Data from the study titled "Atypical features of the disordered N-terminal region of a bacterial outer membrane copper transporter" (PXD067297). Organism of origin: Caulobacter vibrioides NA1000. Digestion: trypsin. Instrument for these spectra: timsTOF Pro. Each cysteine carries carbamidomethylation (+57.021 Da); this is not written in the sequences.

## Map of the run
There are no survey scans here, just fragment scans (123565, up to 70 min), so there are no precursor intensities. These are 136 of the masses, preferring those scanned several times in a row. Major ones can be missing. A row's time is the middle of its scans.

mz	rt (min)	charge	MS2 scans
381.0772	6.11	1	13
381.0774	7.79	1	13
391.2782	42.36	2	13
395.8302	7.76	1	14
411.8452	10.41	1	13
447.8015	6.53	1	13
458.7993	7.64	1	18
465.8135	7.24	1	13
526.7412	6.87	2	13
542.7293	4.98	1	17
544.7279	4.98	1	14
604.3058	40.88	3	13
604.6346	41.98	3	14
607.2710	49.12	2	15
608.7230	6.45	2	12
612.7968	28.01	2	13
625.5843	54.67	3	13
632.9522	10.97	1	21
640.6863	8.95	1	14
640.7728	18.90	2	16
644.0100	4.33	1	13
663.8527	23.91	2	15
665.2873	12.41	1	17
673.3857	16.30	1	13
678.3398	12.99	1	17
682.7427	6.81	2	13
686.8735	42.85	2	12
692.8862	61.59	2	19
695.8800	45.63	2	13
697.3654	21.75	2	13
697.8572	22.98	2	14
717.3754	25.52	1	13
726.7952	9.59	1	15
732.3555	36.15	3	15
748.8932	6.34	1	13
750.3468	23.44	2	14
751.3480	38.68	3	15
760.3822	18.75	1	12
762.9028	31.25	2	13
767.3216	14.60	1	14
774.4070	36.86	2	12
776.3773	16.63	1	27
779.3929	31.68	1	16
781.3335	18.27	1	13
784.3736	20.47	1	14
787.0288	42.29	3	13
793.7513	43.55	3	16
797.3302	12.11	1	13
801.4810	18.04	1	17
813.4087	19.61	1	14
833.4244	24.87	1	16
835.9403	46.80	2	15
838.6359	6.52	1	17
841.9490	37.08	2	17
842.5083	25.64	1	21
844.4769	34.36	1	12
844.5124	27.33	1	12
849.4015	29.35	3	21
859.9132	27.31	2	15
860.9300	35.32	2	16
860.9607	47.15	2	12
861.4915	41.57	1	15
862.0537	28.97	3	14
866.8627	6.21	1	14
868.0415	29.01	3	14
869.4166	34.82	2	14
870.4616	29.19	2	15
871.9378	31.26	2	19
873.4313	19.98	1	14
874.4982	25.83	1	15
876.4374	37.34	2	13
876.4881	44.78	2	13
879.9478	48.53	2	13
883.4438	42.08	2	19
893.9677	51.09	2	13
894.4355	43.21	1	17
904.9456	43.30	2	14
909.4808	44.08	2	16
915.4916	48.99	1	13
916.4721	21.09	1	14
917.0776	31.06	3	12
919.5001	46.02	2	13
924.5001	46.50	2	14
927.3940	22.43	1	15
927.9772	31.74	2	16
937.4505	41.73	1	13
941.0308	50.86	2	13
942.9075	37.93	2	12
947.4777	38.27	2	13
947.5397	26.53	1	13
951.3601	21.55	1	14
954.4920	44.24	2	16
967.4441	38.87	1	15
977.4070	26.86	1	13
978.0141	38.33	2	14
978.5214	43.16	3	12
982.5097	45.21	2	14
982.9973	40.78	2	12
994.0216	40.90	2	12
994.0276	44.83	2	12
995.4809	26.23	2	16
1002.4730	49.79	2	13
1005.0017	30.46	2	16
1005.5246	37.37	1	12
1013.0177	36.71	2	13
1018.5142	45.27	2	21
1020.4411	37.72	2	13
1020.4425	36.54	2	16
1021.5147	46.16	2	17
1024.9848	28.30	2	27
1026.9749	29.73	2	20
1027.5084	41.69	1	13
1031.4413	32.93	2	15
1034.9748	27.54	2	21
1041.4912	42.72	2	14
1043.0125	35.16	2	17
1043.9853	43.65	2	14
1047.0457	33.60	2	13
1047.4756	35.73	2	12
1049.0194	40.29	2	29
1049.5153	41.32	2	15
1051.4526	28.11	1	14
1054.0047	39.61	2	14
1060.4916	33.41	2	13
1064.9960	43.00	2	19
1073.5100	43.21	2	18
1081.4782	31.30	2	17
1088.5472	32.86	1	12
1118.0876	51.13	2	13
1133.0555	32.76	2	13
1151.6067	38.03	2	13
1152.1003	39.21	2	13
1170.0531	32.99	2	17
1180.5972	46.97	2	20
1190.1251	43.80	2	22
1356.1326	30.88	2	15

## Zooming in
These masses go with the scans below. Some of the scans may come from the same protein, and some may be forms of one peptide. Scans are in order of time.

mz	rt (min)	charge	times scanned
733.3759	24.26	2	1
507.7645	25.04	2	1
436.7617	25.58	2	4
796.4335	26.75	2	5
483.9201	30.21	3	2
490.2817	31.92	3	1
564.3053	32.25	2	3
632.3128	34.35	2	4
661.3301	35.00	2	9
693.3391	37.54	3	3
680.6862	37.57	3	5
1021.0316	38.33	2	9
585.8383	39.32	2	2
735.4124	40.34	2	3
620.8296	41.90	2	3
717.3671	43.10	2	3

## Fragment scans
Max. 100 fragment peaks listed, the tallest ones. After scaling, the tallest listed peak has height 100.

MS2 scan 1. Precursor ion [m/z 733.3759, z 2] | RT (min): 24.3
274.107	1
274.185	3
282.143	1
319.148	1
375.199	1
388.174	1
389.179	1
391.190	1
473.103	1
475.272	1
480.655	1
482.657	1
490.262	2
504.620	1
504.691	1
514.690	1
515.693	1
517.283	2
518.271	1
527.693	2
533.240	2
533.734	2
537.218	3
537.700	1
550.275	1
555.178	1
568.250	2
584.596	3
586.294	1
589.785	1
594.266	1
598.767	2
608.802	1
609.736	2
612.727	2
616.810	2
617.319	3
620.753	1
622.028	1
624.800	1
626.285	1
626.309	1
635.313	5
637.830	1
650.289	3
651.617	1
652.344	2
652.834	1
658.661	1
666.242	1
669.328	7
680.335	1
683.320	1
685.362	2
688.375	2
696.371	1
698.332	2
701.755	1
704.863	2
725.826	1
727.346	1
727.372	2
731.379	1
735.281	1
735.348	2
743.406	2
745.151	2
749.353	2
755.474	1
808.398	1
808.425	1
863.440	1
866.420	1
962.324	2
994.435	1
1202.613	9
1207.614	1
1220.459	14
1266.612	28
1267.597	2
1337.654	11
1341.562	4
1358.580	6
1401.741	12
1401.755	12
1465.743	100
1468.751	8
Peak assignments:
* 274.185 = y2
* 650.289 = y5
* 749.353 = y6
* 1266.612 = y11
* 1337.654 = y12
* 669.328 = y12²⁺
* 517.283 = b5
* 685.362 = y6-CH4SO
* 1202.613 = y11-CH4SO
* 624.800 = y11-H2O²⁺
* 586.294 = b6-H2O
* 1465.743 = p
Best candidate: KAPGYSLVNM(+15.99)DVR (98%)

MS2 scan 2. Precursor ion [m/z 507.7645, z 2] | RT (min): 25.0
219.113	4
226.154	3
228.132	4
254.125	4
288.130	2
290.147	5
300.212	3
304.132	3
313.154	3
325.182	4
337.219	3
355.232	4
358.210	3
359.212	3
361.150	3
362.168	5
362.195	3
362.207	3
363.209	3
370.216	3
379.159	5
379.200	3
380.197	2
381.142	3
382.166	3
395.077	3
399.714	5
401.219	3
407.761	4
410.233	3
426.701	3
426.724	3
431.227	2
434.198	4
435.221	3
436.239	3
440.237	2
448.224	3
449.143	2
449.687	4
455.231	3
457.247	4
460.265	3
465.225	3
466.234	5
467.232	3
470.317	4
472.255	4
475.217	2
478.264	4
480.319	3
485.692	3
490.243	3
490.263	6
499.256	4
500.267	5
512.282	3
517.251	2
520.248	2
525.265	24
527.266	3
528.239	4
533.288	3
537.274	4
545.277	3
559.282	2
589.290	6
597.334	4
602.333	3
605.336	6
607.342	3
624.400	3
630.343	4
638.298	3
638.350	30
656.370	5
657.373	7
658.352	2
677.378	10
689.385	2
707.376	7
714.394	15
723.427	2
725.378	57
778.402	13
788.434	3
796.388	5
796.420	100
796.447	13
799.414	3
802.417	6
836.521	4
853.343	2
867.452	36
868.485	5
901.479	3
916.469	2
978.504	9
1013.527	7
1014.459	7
Peak assignments:
* 362.207 = y3
* 525.265 = y4
* 638.350 = y5
* 725.378 = y6
* 796.420 = y7
* 867.452 = y8
* 219.113 = b2
* 290.147 = b3
* 490.263 = b5
* 707.376 = y6-H2O
* 778.402 = y7-H2O
* 472.255 = b5-H2O
* 499.256 = p-NH3²⁺
* 361.150 = internal YTN-H2O
* 379.159 = internal YTN
* 435.221 = internal ASLY
Best candidate: FAASLYTNK (99%)

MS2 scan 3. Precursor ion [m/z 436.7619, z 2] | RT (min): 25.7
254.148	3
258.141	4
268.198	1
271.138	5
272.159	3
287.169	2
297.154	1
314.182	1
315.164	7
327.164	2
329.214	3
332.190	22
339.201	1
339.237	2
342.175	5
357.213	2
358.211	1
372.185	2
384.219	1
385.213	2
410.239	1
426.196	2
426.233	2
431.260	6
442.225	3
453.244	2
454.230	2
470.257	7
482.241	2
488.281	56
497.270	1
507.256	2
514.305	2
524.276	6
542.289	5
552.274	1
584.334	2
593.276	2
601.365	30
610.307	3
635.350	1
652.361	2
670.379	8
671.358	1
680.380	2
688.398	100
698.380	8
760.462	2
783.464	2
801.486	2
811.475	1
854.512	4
Peak assignments:
* 332.190 = y3
* 431.260 = y4
* 488.281 = y5
* 601.365 = y6
* 688.398 = y7
* 801.486 = y8
* 272.159 = b3
* 314.182 = y3-H2O
* 315.164 = y3-NH3
* 584.334 = y6-NH3
* 670.379 = y7-H2O
* 783.464 = y8-H2O
* 254.148 = b3-H2O
* 258.141 = internal SLG
* 271.138 = internal GVN
* 342.175 = internal GVNA
* 357.213 = internal SLGV
Best candidate: ALSLGVNAK (99%)

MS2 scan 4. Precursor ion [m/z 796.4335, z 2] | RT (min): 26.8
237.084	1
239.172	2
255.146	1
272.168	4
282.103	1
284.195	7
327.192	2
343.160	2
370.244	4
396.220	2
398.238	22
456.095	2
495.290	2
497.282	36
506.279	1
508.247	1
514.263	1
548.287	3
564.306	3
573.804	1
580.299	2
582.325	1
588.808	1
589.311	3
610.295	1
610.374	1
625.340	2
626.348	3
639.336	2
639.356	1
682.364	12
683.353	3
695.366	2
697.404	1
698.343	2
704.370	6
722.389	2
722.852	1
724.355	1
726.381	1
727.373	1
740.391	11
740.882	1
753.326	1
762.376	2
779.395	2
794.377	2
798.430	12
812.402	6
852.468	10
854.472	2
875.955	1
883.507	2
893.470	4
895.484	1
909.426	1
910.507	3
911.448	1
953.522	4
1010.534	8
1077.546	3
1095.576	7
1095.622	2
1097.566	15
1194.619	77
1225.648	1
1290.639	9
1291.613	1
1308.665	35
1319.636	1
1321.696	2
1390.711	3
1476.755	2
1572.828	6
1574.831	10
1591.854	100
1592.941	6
Peak assignments:
* 272.168 = y2
* 497.282 = y5
* 625.340 = y6
* 682.364 = y7
* 852.468 = y9
* 953.522 = y10
* 1010.534 = y11
* 1097.566 = y12
* 1194.619 = y13
* 1308.665 = y14
* 704.370 = y15²⁺
* 284.195 = b3
* 398.238 = b4
* 495.290 = b5
* 582.325 = b6
* 740.391 = b8
* 910.507 = b10
* 1095.576 = b12
* 255.146 = y2-NH3
* 588.808 = y13-H2O²⁺
* 1290.639 = y14-H2O
* 1390.711 = y15-NH3
* 695.366 = y15-H2O²⁺
* 564.306 = b6-H2O
* 722.389 = b8-H2O
* 779.395 = b9-H2O
* 893.470 = b10-NH3
* 370.244 = a4
* 1591.854 = p
* 343.160 = internal PSGT
* 396.220 = internal LGQP
Best candidate: LAVNPSGTGLGQPGAPR (99%)

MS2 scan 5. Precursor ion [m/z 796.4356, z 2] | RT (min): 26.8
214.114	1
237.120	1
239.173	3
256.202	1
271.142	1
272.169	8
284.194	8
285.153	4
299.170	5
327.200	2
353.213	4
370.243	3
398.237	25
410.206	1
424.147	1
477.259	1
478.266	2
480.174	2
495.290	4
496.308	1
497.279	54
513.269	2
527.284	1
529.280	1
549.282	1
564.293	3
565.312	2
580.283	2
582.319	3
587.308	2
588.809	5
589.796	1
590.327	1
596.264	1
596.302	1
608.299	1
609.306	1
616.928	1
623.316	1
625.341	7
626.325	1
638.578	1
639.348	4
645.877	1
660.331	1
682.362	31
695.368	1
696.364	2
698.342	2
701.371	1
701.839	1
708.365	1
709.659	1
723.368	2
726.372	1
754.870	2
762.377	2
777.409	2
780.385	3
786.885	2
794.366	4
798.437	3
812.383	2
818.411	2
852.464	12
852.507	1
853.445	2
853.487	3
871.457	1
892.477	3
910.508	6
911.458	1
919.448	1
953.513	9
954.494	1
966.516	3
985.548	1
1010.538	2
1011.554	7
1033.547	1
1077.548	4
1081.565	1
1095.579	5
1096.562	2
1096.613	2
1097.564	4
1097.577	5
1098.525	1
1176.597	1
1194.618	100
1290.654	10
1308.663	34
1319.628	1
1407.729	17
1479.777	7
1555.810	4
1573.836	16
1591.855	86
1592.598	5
The same precursor as scan 4 and at about the same time. Recurring here: scan 4's y6, y7, y9, y10, y11, y12, y13 and y14.
Peak assignments:
* 272.169 = y2
* 497.279 = y5
* 625.341 = y6
* 682.362 = y7
* 852.464 = y9
* 953.513 = y10
* 477.259 = y10²⁺
* 1010.538 = y11
* 1097.564 = y12
* 549.282 = y12²⁺
* 1194.618 = y13
* 1308.663 = y14
* 1407.729 = y15
* 284.194 = b3
* 398.237 = b4
* 495.290 = b5
* 582.319 = b6
* 639.348 = b7
* 910.508 = b10
* 1095.579 = b12
* 1176.597 = y13-H2O
* 588.809 = y13-H2O²⁺
* 1290.654 = y14-H2O
* 695.368 = y15-H2O²⁺
* 478.266 = b5-NH3
* 723.368 = b8-NH3
* 780.385 = b9-NH3
* 892.477 = b10-H2O
* 1077.548 = b12-H2O
* 256.202 = a3
* 370.243 = a4
* 1591.855 = p
* 285.153 = internal AVN
* 299.170 = internal LGQ
Best candidate: LAVNPSGTGLGQPGAPR (99%)

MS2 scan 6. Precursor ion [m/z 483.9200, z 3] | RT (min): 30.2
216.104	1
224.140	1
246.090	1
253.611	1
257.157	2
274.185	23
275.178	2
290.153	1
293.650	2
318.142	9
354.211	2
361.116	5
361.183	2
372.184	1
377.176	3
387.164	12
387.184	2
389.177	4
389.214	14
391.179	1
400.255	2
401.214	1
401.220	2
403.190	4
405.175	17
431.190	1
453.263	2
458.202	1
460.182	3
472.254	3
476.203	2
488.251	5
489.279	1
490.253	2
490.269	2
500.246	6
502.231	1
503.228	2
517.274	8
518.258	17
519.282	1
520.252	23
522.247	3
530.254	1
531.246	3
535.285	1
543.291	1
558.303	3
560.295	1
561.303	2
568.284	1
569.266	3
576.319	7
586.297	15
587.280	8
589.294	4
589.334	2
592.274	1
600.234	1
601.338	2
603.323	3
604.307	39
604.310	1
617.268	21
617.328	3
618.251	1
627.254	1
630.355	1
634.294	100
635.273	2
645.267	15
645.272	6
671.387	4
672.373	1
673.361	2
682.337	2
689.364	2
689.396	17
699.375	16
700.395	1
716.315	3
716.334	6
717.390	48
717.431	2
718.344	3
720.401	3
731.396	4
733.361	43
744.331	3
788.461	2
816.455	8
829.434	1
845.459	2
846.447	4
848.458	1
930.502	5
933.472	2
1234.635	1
Against scan 1, the neutral mass is about 16.00 Da lighter. Recurring here: scan 1's b5 and y2. Moved by the same mass: scan 1's y5 to 634.294, y6 to 733.361.
Peak assignments:
* 274.185 = y2
* 389.214 = y3
* 520.252 = y4
* 634.294 = y5
* 733.361 = y6
* 846.447 = y7
* 933.472 = y8
* 354.211 = b4
* 517.274 = b5
* 604.310 = b6
* 717.390 = b7
* 816.455 = b8
* 930.502 = b9
* 257.157 = y2-NH3
* 372.184 = y3-NH3
* 503.228 = y4-NH3
* 617.268 = y5-NH3
* 716.334 = y6-NH3
* 568.284 = y10-H2O²⁺
* 500.246 = b5-NH3
* 586.297 = b6-H2O
* 587.280 = b6-NH3
* 293.650 = b6-H2O²⁺
* 699.375 = b7-H2O
* 489.279 = a5
* 689.396 = a7
* 788.461 = a8
* 246.090 = internal NM
* 318.142 = internal PGY
* 361.116 = internal NMD
* 389.177 = internal APGY
* 405.175 = internal PGYS
* 460.182 = internal VNMD
* 518.258 = internal PGYSL
* 617.328 = internal PGYSLV
Best candidate: KAPGYSLVNMDVR (99%)

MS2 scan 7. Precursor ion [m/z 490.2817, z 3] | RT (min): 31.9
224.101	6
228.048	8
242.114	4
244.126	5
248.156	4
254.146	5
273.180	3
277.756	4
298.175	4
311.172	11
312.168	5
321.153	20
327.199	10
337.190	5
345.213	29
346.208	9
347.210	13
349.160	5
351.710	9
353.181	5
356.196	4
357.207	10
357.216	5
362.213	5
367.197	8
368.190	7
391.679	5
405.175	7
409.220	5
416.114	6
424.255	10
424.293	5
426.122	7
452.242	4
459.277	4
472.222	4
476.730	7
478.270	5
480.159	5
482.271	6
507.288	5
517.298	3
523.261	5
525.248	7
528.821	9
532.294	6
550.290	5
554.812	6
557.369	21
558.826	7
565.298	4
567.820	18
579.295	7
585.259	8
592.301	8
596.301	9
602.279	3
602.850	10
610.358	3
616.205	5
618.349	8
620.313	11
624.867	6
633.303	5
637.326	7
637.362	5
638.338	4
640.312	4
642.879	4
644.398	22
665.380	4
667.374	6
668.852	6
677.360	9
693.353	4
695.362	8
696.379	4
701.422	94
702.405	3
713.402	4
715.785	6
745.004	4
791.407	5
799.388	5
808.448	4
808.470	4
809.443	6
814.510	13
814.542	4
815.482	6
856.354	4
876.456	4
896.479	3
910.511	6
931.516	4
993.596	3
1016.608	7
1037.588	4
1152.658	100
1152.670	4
Peak assignments:
* 248.156 = y2
* 345.213 = y3
* 557.369 = y5
* 644.398 = y6
* 701.422 = y7
* 814.510 = y8
* 1016.608 = y10
* 327.199 = y3-H2O
* 1152.658 = y12-H2O
* 637.326 = b7-H2O
* 357.216 = internal LGSV
Best candidate: ANIPGTTLGSVLPTK (99%)

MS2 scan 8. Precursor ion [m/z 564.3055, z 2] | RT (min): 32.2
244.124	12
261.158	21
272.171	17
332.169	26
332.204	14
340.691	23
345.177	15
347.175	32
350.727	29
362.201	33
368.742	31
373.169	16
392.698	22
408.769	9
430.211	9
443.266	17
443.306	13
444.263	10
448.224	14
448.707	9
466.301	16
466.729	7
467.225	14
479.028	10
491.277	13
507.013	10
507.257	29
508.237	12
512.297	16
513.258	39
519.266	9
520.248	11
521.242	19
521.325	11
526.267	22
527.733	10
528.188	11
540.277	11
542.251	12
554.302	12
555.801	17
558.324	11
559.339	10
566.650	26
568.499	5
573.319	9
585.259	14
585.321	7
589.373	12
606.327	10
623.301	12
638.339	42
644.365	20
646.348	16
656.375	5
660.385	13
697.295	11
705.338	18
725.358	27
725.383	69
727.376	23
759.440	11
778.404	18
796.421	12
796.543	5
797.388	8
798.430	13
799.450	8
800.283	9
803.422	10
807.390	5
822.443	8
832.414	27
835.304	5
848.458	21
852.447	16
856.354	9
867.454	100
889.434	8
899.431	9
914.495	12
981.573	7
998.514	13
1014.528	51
Against scan 2, this peptide measures about 113.08 Da heavier. Shared peaks include scan 2's y3, y5, y6 and y7.
Peak assignments:
* 362.201 = y3
* 638.339 = y5
* 725.383 = y6
* 796.421 = y7
* 1014.528 = y9
* 261.158 = b2
* 867.454 = b8
* 244.124 = y2-NH3
* 345.177 = y3-NH3
* 507.257 = y4-H2O
* 508.237 = y4-NH3
* 778.404 = y7-H2O
* 555.801 = p-NH3²⁺
Best candidate: LFAASLYTNK (99%)

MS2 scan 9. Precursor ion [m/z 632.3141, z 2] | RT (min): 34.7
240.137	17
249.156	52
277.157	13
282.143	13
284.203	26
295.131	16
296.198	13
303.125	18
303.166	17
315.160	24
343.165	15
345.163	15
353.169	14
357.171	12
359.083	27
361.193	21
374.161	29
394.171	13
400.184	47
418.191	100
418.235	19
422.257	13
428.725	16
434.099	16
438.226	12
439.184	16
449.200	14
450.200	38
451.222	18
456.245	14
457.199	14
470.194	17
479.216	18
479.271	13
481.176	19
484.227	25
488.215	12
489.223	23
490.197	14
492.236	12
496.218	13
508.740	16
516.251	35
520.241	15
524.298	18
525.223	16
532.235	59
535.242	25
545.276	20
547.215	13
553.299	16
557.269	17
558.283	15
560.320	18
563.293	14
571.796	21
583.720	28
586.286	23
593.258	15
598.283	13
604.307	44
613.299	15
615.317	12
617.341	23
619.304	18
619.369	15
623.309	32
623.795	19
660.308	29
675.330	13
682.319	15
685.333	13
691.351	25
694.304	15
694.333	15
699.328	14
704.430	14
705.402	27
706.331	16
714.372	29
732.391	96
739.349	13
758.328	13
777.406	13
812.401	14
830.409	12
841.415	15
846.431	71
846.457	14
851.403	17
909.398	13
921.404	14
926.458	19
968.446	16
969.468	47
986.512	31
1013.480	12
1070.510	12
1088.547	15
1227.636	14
Peak assignments:
* 418.191 = y5
* 532.235 = y6
* 277.157 = b2
* 449.200 = b4
* 732.391 = b7
* 846.431 = b8
* 303.125 = y4-H2O
* 400.184 = y5-H2O
* 969.468 = y11-H2O
* 615.317 = b6-H2O
* 714.372 = b7-H2O
* 926.458 = b9-NH3
* 1013.480 = b10-NH3
* 1070.510 = b11-NH3
* 249.156 = a2
* 623.309 = p-H2O²⁺
* 623.795 = p-NH3²⁺
Best candidate: YLGDLAVNPSGTG (60%)

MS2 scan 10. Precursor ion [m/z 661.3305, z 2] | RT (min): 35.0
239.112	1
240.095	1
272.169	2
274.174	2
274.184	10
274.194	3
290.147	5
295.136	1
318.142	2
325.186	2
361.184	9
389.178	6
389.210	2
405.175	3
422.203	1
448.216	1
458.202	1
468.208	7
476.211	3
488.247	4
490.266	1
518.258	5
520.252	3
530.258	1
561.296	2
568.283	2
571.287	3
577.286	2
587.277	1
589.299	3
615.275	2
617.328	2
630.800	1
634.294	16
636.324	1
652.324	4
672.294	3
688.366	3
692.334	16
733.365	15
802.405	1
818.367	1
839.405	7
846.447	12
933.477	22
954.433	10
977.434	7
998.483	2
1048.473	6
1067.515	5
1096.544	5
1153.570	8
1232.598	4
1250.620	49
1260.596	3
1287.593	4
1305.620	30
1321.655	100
Compared with scan 6, the neutral mass is about 128.09 Da lighter. Recurring here: that scan's y2, y3, y4, y5, y6, y7 and y8. Shifted by that mass: that scan's b5 to 389.178 (b4 here), b6 to 476.211 (b5 here), b7 to 589.299 (b6 here), b8 to 688.366 (b7 here), b9 to 802.405 (b8 here).
Peak assignments:
* 274.184 = y2
* 389.210 = y3
* 520.252 = y4
* 634.294 = y5
* 733.365 = y6
* 846.447 = y7
* 933.477 = y8
* 1096.544 = y9
* 1153.570 = y10
* 577.286 = y10²⁺
* 1250.620 = y11
* 389.178 = b4
* 476.211 = b5
* 589.299 = b6
* 688.366 = b7
* 802.405 = b8
* 1048.473 = b10
* 568.283 = y10-H2O²⁺
* 1232.598 = y11-H2O
* 458.202 = b5-H2O
* 571.287 = b6-H2O
* 361.184 = a4
* 448.216 = a5
* 652.324 = p-H2O²⁺
* 1321.655 = p
* 318.142 = internal PGY
* 405.175 = internal PGYS
* 518.258 = internal PGYSL
* 617.328 = internal PGYSLV
Best candidate: APGYSLVNMDVR (99%)
Probably mixed in: QQIDFGFSEPR/2 at m/z 662.32, with y2 272.169, y4 488.247, y6 692.334, y7 839.405, y8 954.433, y9 1067.515

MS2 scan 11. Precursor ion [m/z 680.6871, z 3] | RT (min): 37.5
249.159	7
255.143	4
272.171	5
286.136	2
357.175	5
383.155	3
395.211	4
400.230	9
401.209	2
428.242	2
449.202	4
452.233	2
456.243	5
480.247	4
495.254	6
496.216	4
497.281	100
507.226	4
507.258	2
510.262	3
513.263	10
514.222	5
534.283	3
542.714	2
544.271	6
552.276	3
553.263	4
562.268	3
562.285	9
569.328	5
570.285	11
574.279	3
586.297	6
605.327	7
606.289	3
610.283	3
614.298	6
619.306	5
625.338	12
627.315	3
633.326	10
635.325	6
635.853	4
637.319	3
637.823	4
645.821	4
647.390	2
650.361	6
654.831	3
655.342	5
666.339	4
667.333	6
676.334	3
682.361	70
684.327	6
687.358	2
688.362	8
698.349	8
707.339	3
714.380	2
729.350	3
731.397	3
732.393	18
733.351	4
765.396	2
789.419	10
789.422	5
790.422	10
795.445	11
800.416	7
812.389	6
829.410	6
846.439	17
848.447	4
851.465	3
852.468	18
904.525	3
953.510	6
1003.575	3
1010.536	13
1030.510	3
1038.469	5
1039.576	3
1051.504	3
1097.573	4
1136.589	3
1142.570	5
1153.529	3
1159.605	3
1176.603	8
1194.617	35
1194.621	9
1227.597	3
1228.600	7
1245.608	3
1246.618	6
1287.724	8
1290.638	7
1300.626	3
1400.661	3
Compared with scan 5, this peptide measures about 448.18 Da heavier. Recurring here: that scan's y5, y6, y7, y9, y10, y11, y12 and y13. Shifted by that mass: scan 5's b3 to 732.393 (b7 here), b4 to 846.439 (b8 here), b6 to 1030.510 (b10 here).
Peak assignments:
* 272.171 = y2
* 400.230 = y4
* 497.281 = y5
* 625.338 = y6
* 682.361 = y7
* 795.445 = y8
* 852.468 = y9
* 953.510 = y10
* 1010.536 = y11
* 1097.573 = y12
* 1194.621 = y13
* 654.831 = y14²⁺
* 449.202 = b4
* 562.285 = b5
* 633.326 = b6
* 732.393 = b7
* 846.439 = b8
* 1030.510 = b10
* 1245.608 = b13
* 255.143 = y2-NH3
* 1176.603 = y13-H2O
* 1290.638 = y14-H2O
* 544.271 = b5-H2O
* 714.380 = b7-H2O
* 829.410 = b8-NH3
* 1227.597 = b13-H2O
* 249.159 = a2
* 605.327 = a6
* 357.175 = internal GDLA
* 513.263 = internal PSGTGL
Best candidate: YLGDLAVNPSGTGLGQPGAPR (99%)

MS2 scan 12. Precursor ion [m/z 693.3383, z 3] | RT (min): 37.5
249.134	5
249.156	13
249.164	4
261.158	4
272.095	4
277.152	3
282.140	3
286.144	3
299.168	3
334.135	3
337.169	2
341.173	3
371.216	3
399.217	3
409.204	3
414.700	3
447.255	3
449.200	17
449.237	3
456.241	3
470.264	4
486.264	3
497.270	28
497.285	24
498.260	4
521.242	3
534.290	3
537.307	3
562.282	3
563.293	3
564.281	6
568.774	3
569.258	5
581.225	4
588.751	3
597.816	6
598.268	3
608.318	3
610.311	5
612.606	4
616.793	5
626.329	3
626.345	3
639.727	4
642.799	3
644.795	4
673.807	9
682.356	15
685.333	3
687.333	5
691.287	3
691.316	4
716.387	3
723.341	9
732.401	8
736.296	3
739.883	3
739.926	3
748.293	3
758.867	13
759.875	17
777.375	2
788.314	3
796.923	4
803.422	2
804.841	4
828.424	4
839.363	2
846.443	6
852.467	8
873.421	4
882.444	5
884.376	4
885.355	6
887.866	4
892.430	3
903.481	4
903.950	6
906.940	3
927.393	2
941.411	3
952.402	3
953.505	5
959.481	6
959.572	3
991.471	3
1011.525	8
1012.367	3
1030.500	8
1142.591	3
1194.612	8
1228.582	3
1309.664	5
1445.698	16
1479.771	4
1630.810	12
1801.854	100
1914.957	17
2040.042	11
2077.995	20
Peak assignments: none made
Best candidate: unidentified

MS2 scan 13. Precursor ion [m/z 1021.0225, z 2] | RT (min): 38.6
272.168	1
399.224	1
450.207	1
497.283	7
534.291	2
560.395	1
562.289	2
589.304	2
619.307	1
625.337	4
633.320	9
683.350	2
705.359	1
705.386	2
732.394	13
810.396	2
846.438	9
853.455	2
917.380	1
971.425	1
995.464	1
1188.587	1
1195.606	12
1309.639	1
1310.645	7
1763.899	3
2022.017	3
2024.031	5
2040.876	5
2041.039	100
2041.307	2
Compared with scan 11, the neutral mass is about 0.99 Da heavier. Shared peaks include scan 11's b5, b6, b7, b8, y2 and y5. Moved by the same mass: that scan's y7 to 683.350, y9 to 853.455, y13 to 1195.606.
Peak assignments:
* 272.168 = y2
* 497.283 = y5
* 683.350 = y7
* 853.455 = y9
* 1195.606 = y13
* 1309.639 = y14
* 562.289 = b5
* 633.320 = b6
* 732.394 = b7
* 846.438 = b8
* 1188.587 = b12
* 589.304 = y13-H2O²⁺
* 534.291 = a5
* 2041.039 = p
* 399.224 = internal LGDL
Best candidate: YLGDLAVNPSGTGLGQ(+0.98)PGAPR (75%)

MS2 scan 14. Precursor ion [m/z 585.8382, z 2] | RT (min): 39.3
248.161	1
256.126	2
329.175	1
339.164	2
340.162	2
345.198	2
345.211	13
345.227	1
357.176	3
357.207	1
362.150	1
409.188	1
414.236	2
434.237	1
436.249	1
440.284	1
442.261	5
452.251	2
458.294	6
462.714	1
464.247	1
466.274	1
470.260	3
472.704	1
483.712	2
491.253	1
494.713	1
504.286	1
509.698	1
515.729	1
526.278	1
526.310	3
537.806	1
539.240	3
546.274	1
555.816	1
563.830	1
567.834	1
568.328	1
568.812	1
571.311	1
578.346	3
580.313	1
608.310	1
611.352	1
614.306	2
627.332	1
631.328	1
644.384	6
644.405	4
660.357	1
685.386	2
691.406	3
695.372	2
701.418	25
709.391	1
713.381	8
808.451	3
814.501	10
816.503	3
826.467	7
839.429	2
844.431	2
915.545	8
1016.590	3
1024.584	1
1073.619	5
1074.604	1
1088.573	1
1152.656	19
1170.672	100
Relative to scan 7, the neutral mass is about 298.16 Da lighter. The peaks in common include that scan's y2, y3, y6, y7, y8 and y10.
Peak assignments:
* 248.161 = y2
* 345.211 = y3
* 458.294 = y4
* 644.405 = y6
* 701.418 = y7
* 814.501 = y8
* 915.545 = y9
* 1016.590 = y10
* 1073.619 = y11
* 256.126 = b3
* 357.176 = b4
* 470.260 = b5
* 614.306 = b7
* 713.381 = b8
* 826.467 = b9
* 1024.584 = b11
* 440.284 = y4-H2O
* 339.164 = b4-H2O
* 452.251 = b5-H2O
* 695.372 = b8-H2O
* 808.451 = b9-H2O
* 442.261 = a5
* 685.386 = a8
* 1170.672 = p
Best candidate: PGTTLGSVLPTK (99%)

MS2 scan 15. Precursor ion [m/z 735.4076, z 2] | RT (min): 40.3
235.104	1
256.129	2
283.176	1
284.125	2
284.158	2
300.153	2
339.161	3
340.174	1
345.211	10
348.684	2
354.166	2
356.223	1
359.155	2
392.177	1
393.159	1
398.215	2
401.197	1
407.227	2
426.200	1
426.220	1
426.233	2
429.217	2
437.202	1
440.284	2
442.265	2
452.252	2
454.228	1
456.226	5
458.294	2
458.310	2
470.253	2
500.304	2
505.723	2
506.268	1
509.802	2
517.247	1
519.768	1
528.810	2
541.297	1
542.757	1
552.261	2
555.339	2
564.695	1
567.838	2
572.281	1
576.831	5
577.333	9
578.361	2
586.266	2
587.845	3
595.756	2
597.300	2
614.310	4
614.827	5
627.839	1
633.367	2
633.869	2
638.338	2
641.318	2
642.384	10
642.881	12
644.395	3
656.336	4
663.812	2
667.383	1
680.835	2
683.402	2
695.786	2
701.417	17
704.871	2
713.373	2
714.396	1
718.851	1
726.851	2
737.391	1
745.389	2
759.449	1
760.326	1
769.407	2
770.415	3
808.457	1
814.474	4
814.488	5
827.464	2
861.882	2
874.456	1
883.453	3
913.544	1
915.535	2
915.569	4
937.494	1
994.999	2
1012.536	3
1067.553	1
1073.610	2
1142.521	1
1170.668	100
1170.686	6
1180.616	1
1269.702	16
Against scan 7, the neutral mass is about 0.98 Da heavier. Recurring here: that scan's y3, y6 and y7.
Peak assignments:
* 345.211 = y3
* 458.294 = y4
* 644.395 = y6
* 701.417 = y7
* 814.488 = y8
* 915.535 = y9
* 1073.610 = y11
* 1170.668 = y12
* 642.384 = y13²⁺
* 300.153 = b3
* 454.228 = b5
* 769.407 = b8
* 1012.536 = b11
* 440.284 = y4-H2O
* 683.402 = y7-H2O
* 576.831 = y12-H2O²⁺
* 577.333 = y12-NH3²⁺
* 633.367 = y13-H2O²⁺
* 633.869 = y13-NH3²⁺
* 437.202 = b5-NH3
* 426.233 = a5
* 256.129 = internal PGT
* 642.881 = y13²⁺+i
Best candidate: AN(+0.98)IPGTTLGSVLPTK (95%)

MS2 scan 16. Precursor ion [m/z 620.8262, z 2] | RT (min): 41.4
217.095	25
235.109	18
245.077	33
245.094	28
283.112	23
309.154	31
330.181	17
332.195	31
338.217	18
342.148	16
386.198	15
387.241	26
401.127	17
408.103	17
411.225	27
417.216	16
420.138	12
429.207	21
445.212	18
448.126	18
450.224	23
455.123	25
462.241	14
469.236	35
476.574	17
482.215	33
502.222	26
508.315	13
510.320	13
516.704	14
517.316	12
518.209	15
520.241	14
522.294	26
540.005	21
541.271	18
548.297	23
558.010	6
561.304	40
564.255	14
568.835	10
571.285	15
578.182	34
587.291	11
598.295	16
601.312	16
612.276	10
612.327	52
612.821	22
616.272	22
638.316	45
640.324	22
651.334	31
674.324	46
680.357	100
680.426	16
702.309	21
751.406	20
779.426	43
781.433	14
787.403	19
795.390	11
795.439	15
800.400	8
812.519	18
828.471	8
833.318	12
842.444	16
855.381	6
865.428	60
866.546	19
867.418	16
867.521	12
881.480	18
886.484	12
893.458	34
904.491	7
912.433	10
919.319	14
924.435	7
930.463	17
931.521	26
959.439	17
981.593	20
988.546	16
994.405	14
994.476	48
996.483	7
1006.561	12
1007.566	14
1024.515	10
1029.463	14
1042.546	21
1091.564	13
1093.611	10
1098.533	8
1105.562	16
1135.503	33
Peak assignments:
* 508.315 = y4
* 680.357 = y6
* 779.426 = y7
* 893.458 = y8
* 1006.561 = y9
* 1093.611 = y10
* 235.109 = b2
* 462.241 = b4
* 561.304 = b5
* 988.546 = y9-H2O
* 217.095 = b2-H2O
* 330.181 = b3-H2O
* 445.212 = b4-NH3
* 612.327 = p-NH3²⁺
* 1007.566 = y9+i
Best candidate: FSINVGDVVYK (99%)

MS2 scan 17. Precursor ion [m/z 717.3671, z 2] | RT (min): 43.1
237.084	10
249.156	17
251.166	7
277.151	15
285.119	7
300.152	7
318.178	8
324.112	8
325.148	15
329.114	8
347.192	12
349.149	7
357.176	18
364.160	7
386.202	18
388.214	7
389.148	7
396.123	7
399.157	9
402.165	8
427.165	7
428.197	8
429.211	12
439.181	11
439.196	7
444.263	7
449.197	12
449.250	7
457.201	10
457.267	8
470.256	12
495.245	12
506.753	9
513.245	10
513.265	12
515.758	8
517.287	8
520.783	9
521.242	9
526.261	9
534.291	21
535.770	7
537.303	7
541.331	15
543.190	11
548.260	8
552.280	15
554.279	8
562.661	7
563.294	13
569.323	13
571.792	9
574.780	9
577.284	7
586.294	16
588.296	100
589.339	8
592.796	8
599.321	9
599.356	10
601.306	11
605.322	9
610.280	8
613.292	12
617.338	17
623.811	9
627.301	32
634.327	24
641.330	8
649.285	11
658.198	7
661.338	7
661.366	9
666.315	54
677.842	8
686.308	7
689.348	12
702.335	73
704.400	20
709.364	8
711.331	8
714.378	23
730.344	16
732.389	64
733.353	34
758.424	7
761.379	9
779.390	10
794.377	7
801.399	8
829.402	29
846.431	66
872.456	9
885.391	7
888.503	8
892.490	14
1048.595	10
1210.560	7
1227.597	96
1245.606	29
Compared with scan 11, the neutral mass is about 606.32 Da lighter. The peaks in common include that scan's b4, b7, b8 and b13. Moved by the same mass: that scan's y10 to 347.192 (y4 here), y13 to 588.296 (y7 here).
Peak assignments:
* 347.192 = y4
* 588.296 = y7
* 702.335 = y8
* 801.399 = y9
* 872.456 = y10
* 277.151 = b2
* 449.197 = b4
* 732.389 = b7
* 846.431 = b8
* 1245.606 = b13
* 386.202 = y5-H2O
* 714.378 = b7-H2O
* 829.402 = b8-NH3
* 1227.597 = b13-H2O
* 249.156 = a2
* 300.152 = internal DLA
* 357.176 = internal GDLA
* 513.265 = internal PSGTGL
Best candidate: YLGDLAVNPSGTGLG (99%)

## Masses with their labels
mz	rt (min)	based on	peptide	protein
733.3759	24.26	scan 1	KAPGYSLVNM(+15.99)DVR	TonB-dependent receptor (A0A0H3C4Q2)
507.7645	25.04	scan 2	FAASLYTNK	TonB-dependent receptor (A0A0H3C4Q2)
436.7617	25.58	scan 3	ALSLGVNAK	TonB-dependent receptor (A0A0H3C4Q2)
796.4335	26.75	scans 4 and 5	LAVNPSGTGLGQPGAPR	TonB-dependent receptor (A0A0H3C4Q2)
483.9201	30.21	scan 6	KAPGYSLVNMDVR	TonB-dependent receptor (A0A0H3C4Q2)
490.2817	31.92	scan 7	ANIPGTTLGSVLPTK	TonB-dependent receptor (A0A0H3C4Q2)
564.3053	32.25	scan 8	LFAASLYTNK	TonB-dependent receptor (A0A0H3C4Q2)
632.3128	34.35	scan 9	YLGDLAVNPSGTG (uncertain)	TonB-dependent receptor (A0A0H3C4Q2), if the peptide is right
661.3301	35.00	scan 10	APGYSLVNMDVR	TonB-dependent receptor (A0A0H3C4Q2)
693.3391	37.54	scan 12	unknown	-
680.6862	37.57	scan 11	YLGDLAVNPSGTGLGQPGAPR	TonB-dependent receptor (A0A0H3C4Q2)
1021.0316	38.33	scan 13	YLGDLAVNPSGTGLGQ(+0.98)PGAPR (uncertain)	TonB-dependent receptor (A0A0H3C4Q2), if the peptide is right
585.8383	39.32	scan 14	PGTTLGSVLPTK	TonB-dependent receptor (A0A0H3C4Q2)
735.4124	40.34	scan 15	AN(+0.98)IPGTTLGSVLPTK	TonB-dependent receptor (A0A0H3C4Q2)
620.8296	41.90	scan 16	FSINVGDVVYK	TonB-dependent receptor (A0A0H3C4Q2)
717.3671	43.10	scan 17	YLGDLAVNPSGTGLG	TonB-dependent receptor (A0A0H3C4Q2)

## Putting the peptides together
- Scans 1, 2, 3, 4, 5, 6, 7, 8, 10, 11, 14, 15, 16 and 17: 11 peptides of TonB-dependent receptor (CCNA_00210, A0A0H3C4Q2). These scans cover residues 612-621, 638-648, 677-691, 714-722, 736-748 and 773-793 of its 803 residues. Scans 9 and 13 may belong here too.